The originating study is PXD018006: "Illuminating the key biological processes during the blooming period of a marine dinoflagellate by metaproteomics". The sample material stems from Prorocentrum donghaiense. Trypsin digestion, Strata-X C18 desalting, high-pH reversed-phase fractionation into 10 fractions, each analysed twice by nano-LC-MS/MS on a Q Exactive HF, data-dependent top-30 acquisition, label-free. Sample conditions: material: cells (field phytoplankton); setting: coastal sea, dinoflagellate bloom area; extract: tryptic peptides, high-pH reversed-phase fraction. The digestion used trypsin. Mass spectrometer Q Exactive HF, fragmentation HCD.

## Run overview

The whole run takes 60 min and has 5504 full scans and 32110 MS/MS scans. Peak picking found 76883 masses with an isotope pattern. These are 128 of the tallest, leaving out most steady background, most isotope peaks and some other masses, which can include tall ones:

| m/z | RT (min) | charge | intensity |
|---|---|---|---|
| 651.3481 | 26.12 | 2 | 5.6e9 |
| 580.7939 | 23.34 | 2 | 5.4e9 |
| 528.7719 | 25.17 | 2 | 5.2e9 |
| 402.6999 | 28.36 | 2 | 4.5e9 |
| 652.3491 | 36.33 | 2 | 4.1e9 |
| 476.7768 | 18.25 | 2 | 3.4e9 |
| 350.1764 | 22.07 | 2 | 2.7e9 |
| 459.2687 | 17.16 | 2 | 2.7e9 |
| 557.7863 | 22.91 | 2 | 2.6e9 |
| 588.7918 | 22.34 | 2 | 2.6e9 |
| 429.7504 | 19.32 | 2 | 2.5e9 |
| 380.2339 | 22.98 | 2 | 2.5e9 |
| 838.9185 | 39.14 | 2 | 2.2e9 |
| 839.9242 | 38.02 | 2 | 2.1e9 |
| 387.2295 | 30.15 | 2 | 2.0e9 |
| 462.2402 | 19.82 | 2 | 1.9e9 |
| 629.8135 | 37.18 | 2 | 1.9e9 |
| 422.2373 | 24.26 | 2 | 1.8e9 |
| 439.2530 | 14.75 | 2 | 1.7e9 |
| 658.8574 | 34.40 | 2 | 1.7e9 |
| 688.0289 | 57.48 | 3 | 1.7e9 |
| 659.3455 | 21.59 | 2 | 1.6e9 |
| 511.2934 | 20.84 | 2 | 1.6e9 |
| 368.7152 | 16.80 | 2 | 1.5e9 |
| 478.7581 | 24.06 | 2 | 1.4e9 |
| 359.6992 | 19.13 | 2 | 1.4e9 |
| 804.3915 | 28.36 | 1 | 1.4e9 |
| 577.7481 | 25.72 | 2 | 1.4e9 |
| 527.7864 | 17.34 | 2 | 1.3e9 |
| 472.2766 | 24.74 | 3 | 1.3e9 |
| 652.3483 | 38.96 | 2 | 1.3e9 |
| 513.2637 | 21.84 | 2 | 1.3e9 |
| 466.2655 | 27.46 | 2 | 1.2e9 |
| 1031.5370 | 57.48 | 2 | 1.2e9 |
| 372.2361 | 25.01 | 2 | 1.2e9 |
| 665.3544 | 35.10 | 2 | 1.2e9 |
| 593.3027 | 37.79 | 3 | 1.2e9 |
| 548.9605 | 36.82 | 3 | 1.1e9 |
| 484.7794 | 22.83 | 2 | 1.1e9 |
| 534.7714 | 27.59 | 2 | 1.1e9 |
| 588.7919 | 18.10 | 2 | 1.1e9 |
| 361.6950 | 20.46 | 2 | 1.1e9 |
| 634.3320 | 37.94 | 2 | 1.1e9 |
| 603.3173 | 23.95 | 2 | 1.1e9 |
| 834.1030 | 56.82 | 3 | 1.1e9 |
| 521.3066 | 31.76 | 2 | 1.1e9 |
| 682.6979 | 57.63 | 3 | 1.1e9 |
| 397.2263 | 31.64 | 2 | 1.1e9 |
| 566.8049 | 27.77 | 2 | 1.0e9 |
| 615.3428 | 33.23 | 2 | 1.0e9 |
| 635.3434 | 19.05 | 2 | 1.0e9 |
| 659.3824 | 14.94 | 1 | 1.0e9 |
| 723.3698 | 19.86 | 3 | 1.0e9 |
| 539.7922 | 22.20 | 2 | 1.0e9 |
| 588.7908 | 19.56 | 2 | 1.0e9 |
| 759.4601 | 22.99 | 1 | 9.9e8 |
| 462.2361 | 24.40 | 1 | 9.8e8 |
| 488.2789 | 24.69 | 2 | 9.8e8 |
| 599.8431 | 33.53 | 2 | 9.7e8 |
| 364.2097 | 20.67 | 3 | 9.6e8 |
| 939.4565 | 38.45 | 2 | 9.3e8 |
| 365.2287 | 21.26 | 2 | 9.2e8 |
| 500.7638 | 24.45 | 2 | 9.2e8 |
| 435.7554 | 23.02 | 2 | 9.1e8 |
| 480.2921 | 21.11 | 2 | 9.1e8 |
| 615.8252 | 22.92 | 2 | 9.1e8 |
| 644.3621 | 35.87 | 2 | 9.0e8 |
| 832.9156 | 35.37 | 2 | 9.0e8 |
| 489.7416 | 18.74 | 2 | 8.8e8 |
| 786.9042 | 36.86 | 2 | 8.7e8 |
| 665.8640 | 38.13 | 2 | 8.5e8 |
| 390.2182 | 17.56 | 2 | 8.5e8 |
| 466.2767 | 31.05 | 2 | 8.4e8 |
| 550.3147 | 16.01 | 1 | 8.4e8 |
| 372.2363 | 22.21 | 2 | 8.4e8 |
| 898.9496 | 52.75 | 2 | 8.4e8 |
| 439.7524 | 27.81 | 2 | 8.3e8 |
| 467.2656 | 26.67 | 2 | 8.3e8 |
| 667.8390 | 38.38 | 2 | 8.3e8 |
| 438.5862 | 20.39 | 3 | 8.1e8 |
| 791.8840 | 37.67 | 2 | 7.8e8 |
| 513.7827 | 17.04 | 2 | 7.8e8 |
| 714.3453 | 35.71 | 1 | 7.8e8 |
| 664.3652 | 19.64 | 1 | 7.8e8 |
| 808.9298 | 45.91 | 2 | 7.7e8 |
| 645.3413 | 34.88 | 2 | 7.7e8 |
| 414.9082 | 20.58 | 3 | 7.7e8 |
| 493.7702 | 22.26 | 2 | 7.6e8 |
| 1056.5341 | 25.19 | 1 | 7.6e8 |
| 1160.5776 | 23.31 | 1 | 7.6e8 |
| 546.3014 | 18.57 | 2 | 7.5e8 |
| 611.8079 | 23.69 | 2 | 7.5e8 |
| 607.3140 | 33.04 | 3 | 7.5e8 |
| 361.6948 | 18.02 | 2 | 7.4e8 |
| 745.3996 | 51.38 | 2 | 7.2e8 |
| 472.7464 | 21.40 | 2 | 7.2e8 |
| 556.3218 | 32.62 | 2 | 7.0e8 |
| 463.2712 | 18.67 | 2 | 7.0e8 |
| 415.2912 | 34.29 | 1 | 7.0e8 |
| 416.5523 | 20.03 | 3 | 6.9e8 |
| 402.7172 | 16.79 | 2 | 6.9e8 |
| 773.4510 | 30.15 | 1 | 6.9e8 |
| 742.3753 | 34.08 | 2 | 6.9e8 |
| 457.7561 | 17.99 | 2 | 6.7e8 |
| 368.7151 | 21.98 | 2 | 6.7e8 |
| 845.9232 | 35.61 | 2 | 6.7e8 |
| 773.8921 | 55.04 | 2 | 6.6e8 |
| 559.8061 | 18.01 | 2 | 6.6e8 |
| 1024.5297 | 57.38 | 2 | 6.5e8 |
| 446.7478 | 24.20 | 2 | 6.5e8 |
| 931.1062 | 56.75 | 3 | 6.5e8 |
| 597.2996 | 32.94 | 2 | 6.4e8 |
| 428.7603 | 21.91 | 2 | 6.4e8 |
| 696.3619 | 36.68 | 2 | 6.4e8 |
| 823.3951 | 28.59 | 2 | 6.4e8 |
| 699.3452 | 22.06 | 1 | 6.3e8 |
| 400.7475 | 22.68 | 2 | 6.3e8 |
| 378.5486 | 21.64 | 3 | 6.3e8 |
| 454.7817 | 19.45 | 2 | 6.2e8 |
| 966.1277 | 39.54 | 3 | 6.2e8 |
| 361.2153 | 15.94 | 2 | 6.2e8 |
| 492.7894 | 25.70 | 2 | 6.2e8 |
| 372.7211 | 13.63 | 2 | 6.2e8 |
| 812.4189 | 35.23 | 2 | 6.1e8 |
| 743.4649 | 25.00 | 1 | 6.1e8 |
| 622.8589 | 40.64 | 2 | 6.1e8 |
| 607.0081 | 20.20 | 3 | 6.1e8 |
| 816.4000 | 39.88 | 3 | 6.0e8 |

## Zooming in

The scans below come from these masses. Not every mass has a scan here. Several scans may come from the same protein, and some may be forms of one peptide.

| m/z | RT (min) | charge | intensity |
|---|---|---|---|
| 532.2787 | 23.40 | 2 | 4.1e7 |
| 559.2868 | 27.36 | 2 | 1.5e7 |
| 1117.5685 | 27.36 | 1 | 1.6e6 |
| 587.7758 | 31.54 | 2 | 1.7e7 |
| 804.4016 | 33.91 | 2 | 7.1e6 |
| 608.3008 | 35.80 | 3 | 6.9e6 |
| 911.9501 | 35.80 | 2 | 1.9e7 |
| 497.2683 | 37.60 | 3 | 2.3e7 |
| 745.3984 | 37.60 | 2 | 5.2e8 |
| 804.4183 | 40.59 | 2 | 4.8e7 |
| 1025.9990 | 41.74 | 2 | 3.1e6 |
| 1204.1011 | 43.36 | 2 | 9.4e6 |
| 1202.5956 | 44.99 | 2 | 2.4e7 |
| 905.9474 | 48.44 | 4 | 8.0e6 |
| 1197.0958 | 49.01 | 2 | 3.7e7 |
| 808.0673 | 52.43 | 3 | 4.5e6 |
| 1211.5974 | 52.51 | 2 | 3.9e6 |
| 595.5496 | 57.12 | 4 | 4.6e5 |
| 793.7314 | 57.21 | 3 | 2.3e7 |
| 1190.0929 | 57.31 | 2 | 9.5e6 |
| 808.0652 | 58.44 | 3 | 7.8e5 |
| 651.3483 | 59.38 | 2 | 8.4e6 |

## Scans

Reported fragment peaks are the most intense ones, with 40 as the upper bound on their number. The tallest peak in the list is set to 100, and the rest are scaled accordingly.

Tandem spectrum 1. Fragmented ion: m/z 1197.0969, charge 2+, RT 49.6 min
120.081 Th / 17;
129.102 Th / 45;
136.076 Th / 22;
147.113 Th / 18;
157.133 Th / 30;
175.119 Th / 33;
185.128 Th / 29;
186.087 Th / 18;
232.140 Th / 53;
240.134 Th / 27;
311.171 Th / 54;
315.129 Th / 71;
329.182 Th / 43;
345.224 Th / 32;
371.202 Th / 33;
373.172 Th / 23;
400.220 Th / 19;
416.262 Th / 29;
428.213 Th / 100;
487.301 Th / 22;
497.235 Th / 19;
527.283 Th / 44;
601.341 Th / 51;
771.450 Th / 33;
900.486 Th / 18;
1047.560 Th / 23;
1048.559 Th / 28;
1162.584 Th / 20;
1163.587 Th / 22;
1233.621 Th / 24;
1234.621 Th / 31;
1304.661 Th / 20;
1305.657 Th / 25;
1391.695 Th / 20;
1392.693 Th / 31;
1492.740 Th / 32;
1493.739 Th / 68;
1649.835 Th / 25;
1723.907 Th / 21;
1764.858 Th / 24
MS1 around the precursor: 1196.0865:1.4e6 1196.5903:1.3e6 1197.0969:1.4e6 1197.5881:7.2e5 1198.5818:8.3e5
Assigned peaks: nothing assigned
Call: unidentified

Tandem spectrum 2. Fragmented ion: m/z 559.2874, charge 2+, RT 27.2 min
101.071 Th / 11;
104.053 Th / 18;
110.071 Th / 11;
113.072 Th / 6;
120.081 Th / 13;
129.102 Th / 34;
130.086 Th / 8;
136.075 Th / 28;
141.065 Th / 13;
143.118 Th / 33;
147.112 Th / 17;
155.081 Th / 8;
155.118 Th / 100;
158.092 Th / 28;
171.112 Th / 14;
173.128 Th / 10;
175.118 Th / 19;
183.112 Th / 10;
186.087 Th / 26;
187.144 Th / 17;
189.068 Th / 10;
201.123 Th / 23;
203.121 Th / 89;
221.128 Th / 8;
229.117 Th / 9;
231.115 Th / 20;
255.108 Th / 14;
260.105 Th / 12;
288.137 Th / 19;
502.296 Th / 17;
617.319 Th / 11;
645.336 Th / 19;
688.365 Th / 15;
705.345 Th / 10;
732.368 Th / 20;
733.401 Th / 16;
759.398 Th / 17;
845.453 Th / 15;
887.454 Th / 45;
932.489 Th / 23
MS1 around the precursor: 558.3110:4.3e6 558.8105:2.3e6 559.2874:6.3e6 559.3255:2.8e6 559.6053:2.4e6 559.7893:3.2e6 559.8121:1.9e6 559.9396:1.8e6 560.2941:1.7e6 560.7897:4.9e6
Assigned peaks:
  104.05 immonium M
  129.10 y1-H2O
  130.09 y1-NH3
  147.11 y1
  203.12 a2
  231.12 b2
  260.11 internal-MGA
  288.14 b3
  502.30 y5
  617.32 y6
  688.37 y7
  759.40 y8
  887.45 y10
Call: VMGAAADGNALK (99%)

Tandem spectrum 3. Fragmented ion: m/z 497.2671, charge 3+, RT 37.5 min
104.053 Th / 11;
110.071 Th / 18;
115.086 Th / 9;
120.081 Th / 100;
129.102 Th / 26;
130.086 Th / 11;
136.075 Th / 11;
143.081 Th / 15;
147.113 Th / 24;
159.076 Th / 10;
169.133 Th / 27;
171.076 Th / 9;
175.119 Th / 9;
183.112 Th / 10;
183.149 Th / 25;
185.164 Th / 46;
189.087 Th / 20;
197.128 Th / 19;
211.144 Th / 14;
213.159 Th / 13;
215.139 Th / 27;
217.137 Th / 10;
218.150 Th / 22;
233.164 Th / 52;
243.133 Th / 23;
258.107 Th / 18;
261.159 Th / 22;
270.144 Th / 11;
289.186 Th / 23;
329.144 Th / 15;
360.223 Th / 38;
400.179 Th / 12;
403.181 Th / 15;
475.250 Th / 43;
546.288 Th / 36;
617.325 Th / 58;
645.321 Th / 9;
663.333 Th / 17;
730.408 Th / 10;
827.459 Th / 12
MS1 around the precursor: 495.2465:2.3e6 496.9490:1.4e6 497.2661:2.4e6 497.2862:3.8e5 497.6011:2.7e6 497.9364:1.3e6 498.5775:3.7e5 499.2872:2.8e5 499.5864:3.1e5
Assigned peaks:
  115.09 internal-AA-CO
  120.08 immonium F
  129.10 y1-H2O
  130.09 y1-NH3
  143.08 internal-AA
  147.11 y1
  171.08 internal-ST-H2O
  183.15 internal-PL-CO
  189.09 internal-ST
  211.14 internal-PL
  218.15 y2
  233.16 a2
  258.11 internal-AAN(deam)
  261.16 b2
  289.19 y3
  329.14 internal-AAN(deam)A
  360.22 y4
  403.18 internal-STVD
  475.25 y5
  546.29 y6
  617.33 y7
  645.32 b6-H2O
  663.33 b6
  730.41 y8
  827.46 y9
Call: LFSTVDPLAAN(deam)AAAK (99%)

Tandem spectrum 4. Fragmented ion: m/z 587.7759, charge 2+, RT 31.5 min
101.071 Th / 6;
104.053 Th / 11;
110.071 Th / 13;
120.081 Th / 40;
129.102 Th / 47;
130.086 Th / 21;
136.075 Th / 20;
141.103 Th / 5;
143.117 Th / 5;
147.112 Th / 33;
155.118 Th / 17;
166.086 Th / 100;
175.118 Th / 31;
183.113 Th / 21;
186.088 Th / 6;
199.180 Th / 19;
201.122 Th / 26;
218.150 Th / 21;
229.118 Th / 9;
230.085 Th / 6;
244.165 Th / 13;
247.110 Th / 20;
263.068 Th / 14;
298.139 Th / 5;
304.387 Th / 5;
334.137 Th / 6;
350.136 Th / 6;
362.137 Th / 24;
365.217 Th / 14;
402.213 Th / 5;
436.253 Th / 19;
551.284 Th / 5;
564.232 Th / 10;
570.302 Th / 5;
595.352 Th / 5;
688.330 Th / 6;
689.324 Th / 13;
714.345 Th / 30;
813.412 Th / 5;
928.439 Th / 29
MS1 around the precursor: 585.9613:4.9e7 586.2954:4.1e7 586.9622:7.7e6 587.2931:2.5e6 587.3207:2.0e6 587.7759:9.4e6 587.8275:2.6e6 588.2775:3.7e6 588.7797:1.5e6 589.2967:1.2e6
Assigned peaks:
  104.05 immonium M
  120.08 immonium F
  129.10 y1-H2O
  130.09 y1-NH3
  136.08 immonium Y
  147.11 y1
  183.11 b2-CH4SO
  201.12 y2-NH3
  218.15 y2
  247.11 b2
  263.07 internal-M(ox)D
  298.14 b3-CH4SO
  334.14 internal-N(deam)AF
  350.14 internal-YN(deam)A
  362.14 b3
  365.22 y3
  436.25 y4
  551.28 y5
  714.35 y6
  813.41 y7
  928.44 y8
Call: VM(ox)DVYN(deam)AFAK (99%)

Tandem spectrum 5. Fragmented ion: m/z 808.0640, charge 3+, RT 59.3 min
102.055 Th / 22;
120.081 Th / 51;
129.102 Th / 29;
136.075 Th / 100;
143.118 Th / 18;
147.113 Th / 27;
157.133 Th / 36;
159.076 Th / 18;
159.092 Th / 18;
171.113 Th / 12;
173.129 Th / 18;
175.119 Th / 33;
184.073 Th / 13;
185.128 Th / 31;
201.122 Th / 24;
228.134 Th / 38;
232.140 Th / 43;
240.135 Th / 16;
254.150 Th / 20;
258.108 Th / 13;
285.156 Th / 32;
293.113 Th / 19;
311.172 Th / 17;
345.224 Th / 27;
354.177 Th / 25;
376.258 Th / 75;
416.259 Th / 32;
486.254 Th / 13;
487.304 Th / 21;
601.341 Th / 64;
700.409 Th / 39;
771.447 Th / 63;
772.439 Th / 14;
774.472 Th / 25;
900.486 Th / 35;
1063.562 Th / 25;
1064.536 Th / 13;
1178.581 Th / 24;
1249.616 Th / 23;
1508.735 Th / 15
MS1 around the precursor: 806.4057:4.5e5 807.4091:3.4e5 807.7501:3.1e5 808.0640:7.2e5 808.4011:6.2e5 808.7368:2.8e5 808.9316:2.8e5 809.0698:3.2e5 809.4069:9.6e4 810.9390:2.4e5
Assigned peaks:
  102.06 immonium E
  136.08 immonium Y
  143.12 internal-IG-CO
  157.13 internal-AL-CO
  159.08 internal-AS
  171.11 internal-IG
  173.13 internal-SI-CO
  175.12 y1
  185.13 internal-AL
  201.12 internal-SI
  228.13 b2
  232.14 y2
  258.11 internal-AAD
  285.16 b3
  293.11 internal-YE
  345.22 y3
  354.18 b4-H2O
  416.26 y4
  601.34 y6
  700.41 y7
  771.45 y8
  900.49 y9
  1063.56 y10
  1178.58 y11
  1249.62 y12
  1508.74 y15
Call: (carb)-AIGSIDASGVTSAADYEAVNAALGR (70%)

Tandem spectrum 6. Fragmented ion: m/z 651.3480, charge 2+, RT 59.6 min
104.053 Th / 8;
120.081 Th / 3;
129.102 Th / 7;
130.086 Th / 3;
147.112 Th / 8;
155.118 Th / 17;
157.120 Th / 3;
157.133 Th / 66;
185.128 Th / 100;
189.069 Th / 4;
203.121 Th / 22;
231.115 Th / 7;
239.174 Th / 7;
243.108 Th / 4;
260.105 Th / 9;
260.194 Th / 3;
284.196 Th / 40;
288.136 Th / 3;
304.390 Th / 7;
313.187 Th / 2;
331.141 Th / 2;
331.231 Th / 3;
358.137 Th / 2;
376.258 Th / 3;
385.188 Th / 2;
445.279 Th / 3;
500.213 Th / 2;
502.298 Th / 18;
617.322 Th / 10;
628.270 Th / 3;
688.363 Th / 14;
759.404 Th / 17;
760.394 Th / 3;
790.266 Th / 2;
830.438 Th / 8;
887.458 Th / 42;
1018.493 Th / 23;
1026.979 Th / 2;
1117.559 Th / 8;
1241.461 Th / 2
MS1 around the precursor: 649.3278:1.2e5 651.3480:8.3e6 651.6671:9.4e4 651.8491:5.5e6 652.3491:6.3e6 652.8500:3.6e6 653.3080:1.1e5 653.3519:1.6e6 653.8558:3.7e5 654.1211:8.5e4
Against scan 2, the neutral mass is about 184.12 Da heavier. Recurring here: that scan's y1, y5, y6, y7, y8 and y10.
Assigned peaks:
  104.05 immonium M
  129.10 y1-H2O
  130.09 y1-NH3
  147.11 y1
  157.13 a2
  185.13 b2
  189.07 internal-MG
  203.12 internal-VM-CO
  231.12 internal-VM
  243.11 internal-GNA
  260.11 internal-MGA
  260.19 y2
  284.20 b3
  288.14 internal-VMG
  331.14 internal-MGAA
  331.23 y3
  358.14 internal-ADGN
  445.28 y4
  502.30 y5
  617.32 y6
  688.36 y7
  759.40 y8
  830.44 y9
  887.46 y10
  1018.49 y11
  1117.56 y12
Call: AIVMGAAADGNALK (99%)

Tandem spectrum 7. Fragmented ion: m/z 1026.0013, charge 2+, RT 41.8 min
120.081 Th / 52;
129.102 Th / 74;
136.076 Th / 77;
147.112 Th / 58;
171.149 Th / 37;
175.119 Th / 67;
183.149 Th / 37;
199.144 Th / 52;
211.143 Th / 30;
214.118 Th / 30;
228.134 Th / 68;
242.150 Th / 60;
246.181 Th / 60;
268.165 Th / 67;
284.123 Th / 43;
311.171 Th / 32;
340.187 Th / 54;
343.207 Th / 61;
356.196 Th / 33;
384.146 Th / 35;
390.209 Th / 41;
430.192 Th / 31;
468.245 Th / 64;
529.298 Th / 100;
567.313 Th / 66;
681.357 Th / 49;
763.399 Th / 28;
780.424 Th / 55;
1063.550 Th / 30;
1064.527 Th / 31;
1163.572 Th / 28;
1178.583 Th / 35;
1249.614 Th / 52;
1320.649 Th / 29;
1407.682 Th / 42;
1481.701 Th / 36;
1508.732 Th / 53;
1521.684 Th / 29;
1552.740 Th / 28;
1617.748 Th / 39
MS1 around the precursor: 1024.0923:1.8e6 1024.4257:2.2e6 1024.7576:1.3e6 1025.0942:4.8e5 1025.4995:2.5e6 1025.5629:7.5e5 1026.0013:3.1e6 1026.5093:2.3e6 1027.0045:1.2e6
Assigned peaks:
  136.08 immonium Y
  175.12 y1
  242.15 internal-ALG
  1063.55 y10
  1178.58 y11
  1249.61 y12
  1320.65 y13
  1407.68 y14
  1508.73 y15
  1617.75 b17-H2O
Call: IDASGVTSAADYEAVNAALGR (90%)

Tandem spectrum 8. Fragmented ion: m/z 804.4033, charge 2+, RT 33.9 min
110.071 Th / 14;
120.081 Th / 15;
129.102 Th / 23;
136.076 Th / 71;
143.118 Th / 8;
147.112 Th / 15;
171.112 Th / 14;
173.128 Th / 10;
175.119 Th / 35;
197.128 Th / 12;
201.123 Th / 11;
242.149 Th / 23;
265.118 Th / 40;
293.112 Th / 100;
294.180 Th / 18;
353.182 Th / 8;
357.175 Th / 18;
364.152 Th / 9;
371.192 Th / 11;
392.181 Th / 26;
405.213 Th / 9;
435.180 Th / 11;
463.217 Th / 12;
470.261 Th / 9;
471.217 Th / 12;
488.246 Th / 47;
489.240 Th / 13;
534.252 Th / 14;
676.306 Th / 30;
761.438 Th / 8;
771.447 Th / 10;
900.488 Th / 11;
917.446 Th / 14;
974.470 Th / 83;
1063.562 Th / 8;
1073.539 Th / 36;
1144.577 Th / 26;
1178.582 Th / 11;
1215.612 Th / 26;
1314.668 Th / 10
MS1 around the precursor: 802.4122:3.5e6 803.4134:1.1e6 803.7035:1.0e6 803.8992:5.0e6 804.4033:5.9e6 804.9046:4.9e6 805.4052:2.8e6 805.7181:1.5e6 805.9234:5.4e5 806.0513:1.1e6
Against scan 7, the neutral mass is about 443.20 Da lighter. The peaks in common include that scan's y1, y10 and y11.
Assigned peaks:
  136.08 immonium Y
  173.13 a2
  175.12 y1
  201.12 b2
  771.45 y8
  900.49 y9
  1063.56 y10
  1178.58 y11
Call: VTSAADYEAVNAALGR (90%)

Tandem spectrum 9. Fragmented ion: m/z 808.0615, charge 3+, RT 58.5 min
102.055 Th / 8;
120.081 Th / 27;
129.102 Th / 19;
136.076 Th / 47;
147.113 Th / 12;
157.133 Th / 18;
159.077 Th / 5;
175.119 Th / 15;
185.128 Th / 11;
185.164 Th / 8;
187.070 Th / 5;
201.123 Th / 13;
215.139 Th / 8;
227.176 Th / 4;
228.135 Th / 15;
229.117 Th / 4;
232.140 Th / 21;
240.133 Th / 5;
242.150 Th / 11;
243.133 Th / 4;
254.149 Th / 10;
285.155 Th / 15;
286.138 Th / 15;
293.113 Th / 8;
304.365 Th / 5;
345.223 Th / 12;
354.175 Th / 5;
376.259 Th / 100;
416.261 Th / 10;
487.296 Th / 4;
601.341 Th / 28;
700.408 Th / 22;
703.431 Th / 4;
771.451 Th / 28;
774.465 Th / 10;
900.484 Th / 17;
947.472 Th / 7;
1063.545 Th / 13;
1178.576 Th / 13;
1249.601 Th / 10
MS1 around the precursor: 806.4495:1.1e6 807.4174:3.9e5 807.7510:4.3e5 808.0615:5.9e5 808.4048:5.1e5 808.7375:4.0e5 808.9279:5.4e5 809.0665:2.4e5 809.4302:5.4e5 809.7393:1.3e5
Against scan 7, the neutral mass is about 371.17 Da heavier. The peaks in common include scan 7's y1, y10, y11 and y12.
Assigned peaks:
  102.06 immonium E
  136.08 immonium Y
  157.13 internal-AL-CO
  159.08 internal-AS
  175.12 y1
  185.13 internal-AL
  187.07 internal-DA
  201.12 internal-SI
  228.14 b2
  229.12 internal-ID
  232.14 y2
  242.15 internal-ALG
  285.16 b3
  293.11 internal-YE
  345.22 y3
  354.18 b4-H2O
  416.26 y4
  487.30 y5
  601.34 y6
  700.41 y7
  771.45 y8
  900.48 y9
  1063.55 y10
  1178.58 y11
  1249.60 y12
Call: (carb)-AIGSIDASGVTSAADYEAVNAALGR (80%)

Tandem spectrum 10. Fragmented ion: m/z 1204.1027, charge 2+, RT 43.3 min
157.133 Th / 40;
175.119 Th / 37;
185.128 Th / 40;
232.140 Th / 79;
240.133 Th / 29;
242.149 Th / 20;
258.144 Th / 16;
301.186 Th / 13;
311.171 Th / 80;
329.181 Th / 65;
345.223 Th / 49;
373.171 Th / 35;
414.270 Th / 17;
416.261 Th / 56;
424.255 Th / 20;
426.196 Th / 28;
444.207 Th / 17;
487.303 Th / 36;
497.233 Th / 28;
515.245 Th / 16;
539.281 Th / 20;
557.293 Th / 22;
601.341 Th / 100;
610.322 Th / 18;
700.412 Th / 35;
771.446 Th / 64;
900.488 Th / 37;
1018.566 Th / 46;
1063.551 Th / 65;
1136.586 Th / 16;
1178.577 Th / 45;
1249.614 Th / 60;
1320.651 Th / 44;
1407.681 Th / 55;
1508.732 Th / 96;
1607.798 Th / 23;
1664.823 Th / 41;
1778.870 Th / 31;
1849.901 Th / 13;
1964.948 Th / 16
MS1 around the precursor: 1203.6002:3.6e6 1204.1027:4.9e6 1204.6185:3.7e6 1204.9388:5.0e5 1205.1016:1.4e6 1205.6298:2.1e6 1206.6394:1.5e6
Assigned peaks: nothing assigned
Call: unassigned

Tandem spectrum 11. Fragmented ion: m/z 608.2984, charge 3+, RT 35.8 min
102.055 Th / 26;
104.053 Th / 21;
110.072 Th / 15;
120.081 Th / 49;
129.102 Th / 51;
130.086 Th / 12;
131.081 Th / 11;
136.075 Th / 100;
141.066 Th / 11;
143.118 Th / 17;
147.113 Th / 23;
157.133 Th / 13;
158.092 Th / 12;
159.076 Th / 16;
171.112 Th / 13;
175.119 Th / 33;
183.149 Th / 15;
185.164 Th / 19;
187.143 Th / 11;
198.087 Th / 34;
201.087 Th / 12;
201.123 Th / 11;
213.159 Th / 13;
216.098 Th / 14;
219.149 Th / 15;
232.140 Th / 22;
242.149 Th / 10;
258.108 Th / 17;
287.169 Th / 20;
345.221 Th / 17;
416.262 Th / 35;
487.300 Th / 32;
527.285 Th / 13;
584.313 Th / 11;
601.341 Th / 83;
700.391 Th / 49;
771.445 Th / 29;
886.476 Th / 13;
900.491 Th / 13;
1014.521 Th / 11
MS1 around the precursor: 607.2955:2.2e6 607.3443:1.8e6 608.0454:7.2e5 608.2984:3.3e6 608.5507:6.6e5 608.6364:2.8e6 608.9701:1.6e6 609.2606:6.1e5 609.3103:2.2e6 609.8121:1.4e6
Against scan 8, the neutral mass is about 215.08 Da heavier. The peaks in common include that scan's y1, y8 and y9.
Assigned peaks:
  102.06 immonium E
  131.08 a2
  136.08 immonium Y
  141.07 b2-H2O
  143.12 internal-AV-CO
  158.09 y1-NH3
  159.08 b2
  171.11 internal-AV
  175.12 y1
  198.09 b3-H2O
  201.09 internal-EA
  201.12 internal-VT
  216.10 b3
  232.14 y2
  242.15 internal-ALG
  258.11 internal-AAD
  345.22 y3
  416.26 y4
  487.30 y5
  584.31 y6-NH3
  601.34 y6
  771.45 y8
  900.49 y9
Call: ASGVTSAADYEAVNAALGR (99%)

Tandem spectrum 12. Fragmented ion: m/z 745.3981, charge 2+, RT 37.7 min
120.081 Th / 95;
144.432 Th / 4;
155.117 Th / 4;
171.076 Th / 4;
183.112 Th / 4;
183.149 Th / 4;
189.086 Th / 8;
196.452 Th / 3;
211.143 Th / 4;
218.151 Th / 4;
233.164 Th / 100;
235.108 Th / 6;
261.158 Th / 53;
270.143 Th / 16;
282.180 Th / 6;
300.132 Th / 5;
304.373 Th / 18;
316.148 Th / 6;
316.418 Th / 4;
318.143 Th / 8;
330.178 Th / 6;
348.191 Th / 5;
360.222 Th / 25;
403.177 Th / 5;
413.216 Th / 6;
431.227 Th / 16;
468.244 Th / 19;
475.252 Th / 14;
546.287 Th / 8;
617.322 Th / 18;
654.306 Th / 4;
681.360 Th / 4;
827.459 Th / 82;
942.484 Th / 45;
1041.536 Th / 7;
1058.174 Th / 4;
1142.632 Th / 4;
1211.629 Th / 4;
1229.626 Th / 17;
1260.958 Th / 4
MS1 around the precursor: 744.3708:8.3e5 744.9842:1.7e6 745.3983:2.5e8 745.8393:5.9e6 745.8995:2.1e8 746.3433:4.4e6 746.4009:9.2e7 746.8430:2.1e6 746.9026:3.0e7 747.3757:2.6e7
Same neutral mass as scan 3, at another charge and at about the same time. Recurring here: scan 3's b2, y2, y4, y5, y6, y7 and y9.
Assigned peaks:
  120.08 immonium F
  171.08 internal-ST-H2O
  183.15 internal-PL-CO
  189.09 internal-ST
  211.14 internal-PL
  218.15 y2
  233.16 a2
  235.11 internal-FS
  261.16 b2
  282.18 internal-PLA
  316.15 internal-TVD
  330.18 b3-H2O
  348.19 b3
  360.22 y4
  431.23 b4-H2O
  468.24 internal-PLAAN(deam)
  475.25 y5
  546.29 y6
  617.32 y7
  827.46 y9
  942.48 y10
  1211.63 y13-H2O
  1229.63 y13
Call: LFSTVDPLAAN(deam)AAAK (99%)

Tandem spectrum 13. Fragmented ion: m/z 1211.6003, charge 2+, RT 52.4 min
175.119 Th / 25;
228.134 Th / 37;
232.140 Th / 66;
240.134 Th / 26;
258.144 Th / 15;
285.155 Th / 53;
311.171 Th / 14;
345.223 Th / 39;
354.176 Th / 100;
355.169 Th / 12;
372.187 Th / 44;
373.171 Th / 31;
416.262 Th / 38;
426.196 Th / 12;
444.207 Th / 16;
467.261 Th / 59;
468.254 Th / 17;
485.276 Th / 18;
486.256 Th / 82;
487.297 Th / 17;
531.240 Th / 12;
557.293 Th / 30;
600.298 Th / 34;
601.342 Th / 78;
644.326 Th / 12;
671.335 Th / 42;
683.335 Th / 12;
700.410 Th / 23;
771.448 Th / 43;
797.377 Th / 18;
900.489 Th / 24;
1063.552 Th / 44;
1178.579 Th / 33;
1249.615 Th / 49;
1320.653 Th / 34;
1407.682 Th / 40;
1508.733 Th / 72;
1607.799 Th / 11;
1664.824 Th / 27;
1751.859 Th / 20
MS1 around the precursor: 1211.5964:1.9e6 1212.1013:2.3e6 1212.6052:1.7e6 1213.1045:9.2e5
Compared with scan 7, the neutral mass is about 371.20 Da heavier. Recurring here: that scan's y1, y10, y11, y12, y13, y14 and y15.
Assigned peaks:
  175.12 y1
  228.13 b2
  232.14 y2
  240.13 internal-IGS-H2O
  258.14 internal-IGS
  285.16 b3
  345.22 y3
  354.18 b4-H2O
  372.19 b4
  373.17 internal-GSID
  416.26 y4
  467.26 b5-H2O
  485.28 b5
  487.30 y5
  600.30 b6
  601.34 y6
  671.34 b7
  700.41 y7
  771.45 y8
  797.38 b9-H2O
  900.49 y9
  1063.55 y10
  1178.58 y11
  1249.62 y12
  1320.65 y13
  1407.68 y14
  1508.73 y15
  1607.80 y16
  1664.82 y17
  1751.86 y18
Call: (carb)-AIGSIDASGVTSAADYEAVNAALGR (90%)

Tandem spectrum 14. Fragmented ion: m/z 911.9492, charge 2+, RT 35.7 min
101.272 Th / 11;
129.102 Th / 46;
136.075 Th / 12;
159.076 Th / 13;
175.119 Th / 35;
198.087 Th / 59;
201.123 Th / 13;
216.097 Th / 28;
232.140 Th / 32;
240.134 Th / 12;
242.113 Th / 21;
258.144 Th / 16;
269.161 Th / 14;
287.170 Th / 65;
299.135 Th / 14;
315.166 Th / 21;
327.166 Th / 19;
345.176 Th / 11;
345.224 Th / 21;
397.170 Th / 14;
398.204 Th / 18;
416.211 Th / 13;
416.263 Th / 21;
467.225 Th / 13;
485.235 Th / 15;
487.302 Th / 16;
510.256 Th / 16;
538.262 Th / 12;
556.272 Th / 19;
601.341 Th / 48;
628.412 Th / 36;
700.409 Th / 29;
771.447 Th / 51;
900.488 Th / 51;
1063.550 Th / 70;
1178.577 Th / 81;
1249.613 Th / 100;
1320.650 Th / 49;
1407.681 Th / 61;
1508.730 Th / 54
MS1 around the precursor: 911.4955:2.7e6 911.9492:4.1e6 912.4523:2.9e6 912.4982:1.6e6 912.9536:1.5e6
The same neutral mass as scan 11, in a different charge state and at about the same time. Recurring here: that scan's y1, y2, y3, y4, y5, y6, y8 and y9.
Assigned peaks:
  136.08 immonium Y
  159.08 b2
  175.12 y1
  198.09 b3-H2O
  201.12 internal-VT
  216.10 b3
  232.14 y2
  240.13 internal-GVT-H2O
  258.14 internal-GVT
  287.17 a4
  315.17 b4
  345.18 internal-SGVT
  345.22 y3
  398.20 b5-H2O
  416.21 b5
  416.26 y4
  485.24 b6-H2O
  487.30 y5
  556.27 b7-H2O
  601.34 y6
  700.41 y7
  771.45 y8
  900.49 y9
  1063.55 y10
  1178.58 y11
  1249.61 y12
  1320.65 y13
  1407.68 y14
  1508.73 y15
Call: ASGVTSAADYEAVNAALGR (99%)

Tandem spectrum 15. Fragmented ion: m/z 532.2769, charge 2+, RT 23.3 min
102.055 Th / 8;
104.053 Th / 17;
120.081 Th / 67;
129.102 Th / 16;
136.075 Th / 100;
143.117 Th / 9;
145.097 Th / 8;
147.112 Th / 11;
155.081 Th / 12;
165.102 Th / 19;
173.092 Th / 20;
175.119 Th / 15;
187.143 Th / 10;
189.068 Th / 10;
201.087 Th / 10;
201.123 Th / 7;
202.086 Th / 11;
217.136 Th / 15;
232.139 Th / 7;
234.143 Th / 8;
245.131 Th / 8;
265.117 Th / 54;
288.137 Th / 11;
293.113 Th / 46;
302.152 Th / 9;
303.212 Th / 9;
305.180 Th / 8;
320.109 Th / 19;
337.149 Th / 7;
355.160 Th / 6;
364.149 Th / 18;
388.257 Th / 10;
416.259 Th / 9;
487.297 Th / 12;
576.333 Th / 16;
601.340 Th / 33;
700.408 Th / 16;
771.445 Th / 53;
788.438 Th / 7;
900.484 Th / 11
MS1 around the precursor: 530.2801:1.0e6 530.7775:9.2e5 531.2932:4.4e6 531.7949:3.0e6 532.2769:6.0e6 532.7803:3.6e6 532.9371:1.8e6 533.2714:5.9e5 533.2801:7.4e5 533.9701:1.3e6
Compared with scan 8, the neutral mass is about 544.25 Da lighter. Recurring here: that scan's y1, y8 and y9.
Assigned peaks:
  102.06 immonium E
  136.08 immonium Y
  173.09 internal-EA-CO
  175.12 y1
  201.09 internal-EA
  232.14 y2
  265.12 a2
  293.11 b2
  364.15 b3
  416.26 y4
  487.30 y5
  601.34 y6
  700.41 y7
  771.45 y8
  900.48 y9
Call: YEAVNAALGR (99%)

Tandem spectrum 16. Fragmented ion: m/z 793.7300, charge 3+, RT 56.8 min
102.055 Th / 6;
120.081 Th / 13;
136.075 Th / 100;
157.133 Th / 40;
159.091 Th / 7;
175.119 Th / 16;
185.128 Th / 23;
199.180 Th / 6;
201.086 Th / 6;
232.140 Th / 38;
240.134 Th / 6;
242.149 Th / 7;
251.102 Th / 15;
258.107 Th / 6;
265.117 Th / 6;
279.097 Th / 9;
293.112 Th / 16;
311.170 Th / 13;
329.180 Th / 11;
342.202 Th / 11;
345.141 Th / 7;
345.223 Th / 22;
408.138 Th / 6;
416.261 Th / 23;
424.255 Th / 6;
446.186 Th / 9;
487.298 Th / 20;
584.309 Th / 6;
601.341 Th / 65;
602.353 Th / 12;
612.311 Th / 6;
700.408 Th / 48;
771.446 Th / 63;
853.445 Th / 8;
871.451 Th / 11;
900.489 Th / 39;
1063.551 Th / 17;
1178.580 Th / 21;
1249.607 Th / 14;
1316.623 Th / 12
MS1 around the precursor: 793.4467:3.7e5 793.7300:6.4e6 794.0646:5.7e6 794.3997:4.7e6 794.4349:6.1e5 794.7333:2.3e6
Compared with scan 13, this peptide measures about 43.02 Da lighter. Recurring here: scan 13's y5, y6, y7, y8, y9, y10, y11 and y12.
Assigned peaks:
  102.06 immonium E
  136.08 immonium Y
  157.13 a2
  175.12 y1
  185.13 b2
  201.09 internal-EA
  232.14 y2
  242.15 b3
  251.10 internal-DY-CO
  258.11 internal-AAD
  265.12 internal-YE-CO
  279.10 internal-DY
  293.11 internal-YE
  311.17 b4-H2O
  329.18 b4
  345.14 internal-SAAD
  345.22 y3
  408.14 internal-DYE
  416.26 y4
  424.26 b5-H2O
  487.30 y5
  584.31 y6-NH3
  601.34 y6
  700.41 y7
  771.45 y8
  853.45 b10-H2O
  871.45 b10
  900.49 y9
  1063.55 y10
  1178.58 y11
  1249.61 y12
  1316.62 b15
Call: AIGSIDASGVTSAADYEAVNAALGR (99%)

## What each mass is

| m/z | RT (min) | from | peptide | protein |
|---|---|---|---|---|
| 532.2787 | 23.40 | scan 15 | YEAVNAALGR | PCP |
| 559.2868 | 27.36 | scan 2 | VMGAAADGNALK | PCP |
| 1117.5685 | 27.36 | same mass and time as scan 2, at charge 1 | VMGAAADGNALK | PCP |
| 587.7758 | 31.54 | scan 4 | VM(ox)DVYN(deam)AFAK | PCP |
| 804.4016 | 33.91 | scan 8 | VTSAADYEAVNAALGR | PCP |
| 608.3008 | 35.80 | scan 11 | ASGVTSAADYEAVNAALGR | PCP |
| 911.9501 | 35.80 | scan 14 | ASGVTSAADYEAVNAALGR | PCP |
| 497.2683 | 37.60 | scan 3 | LFSTVDPLAAN(deam)AAAK | PCP |
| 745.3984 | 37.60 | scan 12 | LFSTVDPLAAN(deam)AAAK | PCP |
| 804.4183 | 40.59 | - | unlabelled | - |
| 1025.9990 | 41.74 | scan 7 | IDASGVTSAADYEAVNAALGR | PCP |
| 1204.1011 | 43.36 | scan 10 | unlabelled | - |
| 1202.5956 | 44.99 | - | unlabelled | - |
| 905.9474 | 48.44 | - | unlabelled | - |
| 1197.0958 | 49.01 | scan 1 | unlabelled | - |
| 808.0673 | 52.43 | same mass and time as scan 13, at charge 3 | (carb)-AIGSIDASGVTSAADYEAVNAALGR | PCP |
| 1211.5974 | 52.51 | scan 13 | (carb)-AIGSIDASGVTSAADYEAVNAALGR | PCP |
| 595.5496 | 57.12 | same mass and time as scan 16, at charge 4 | AIGSIDASGVTSAADYEAVNAALGR | PCP |
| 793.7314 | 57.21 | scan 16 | AIGSIDASGVTSAADYEAVNAALGR | PCP |
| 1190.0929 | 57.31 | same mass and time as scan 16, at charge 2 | AIGSIDASGVTSAADYEAVNAALGR | PCP |
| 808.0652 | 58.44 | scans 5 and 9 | (carb)-AIGSIDASGVTSAADYEAVNAALGR (uncertain) | PCP, if the peptide is right |
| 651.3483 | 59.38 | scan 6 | AIVMGAAADGNALK | PCP |

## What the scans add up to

- Scans 2, 3, 4, 6, 7, 8, 11, 12, 13, 14, 15 and 16: 9 peptides of Peridinin-chlorophyll a-binding protein (PCP, A0A2U8YM09, Prorocentrum donghaiense). These scans cover residues 263-276, 285-309, 319-328 and 338-352 of its 365 residues. Scans 5 and 9 may belong here too.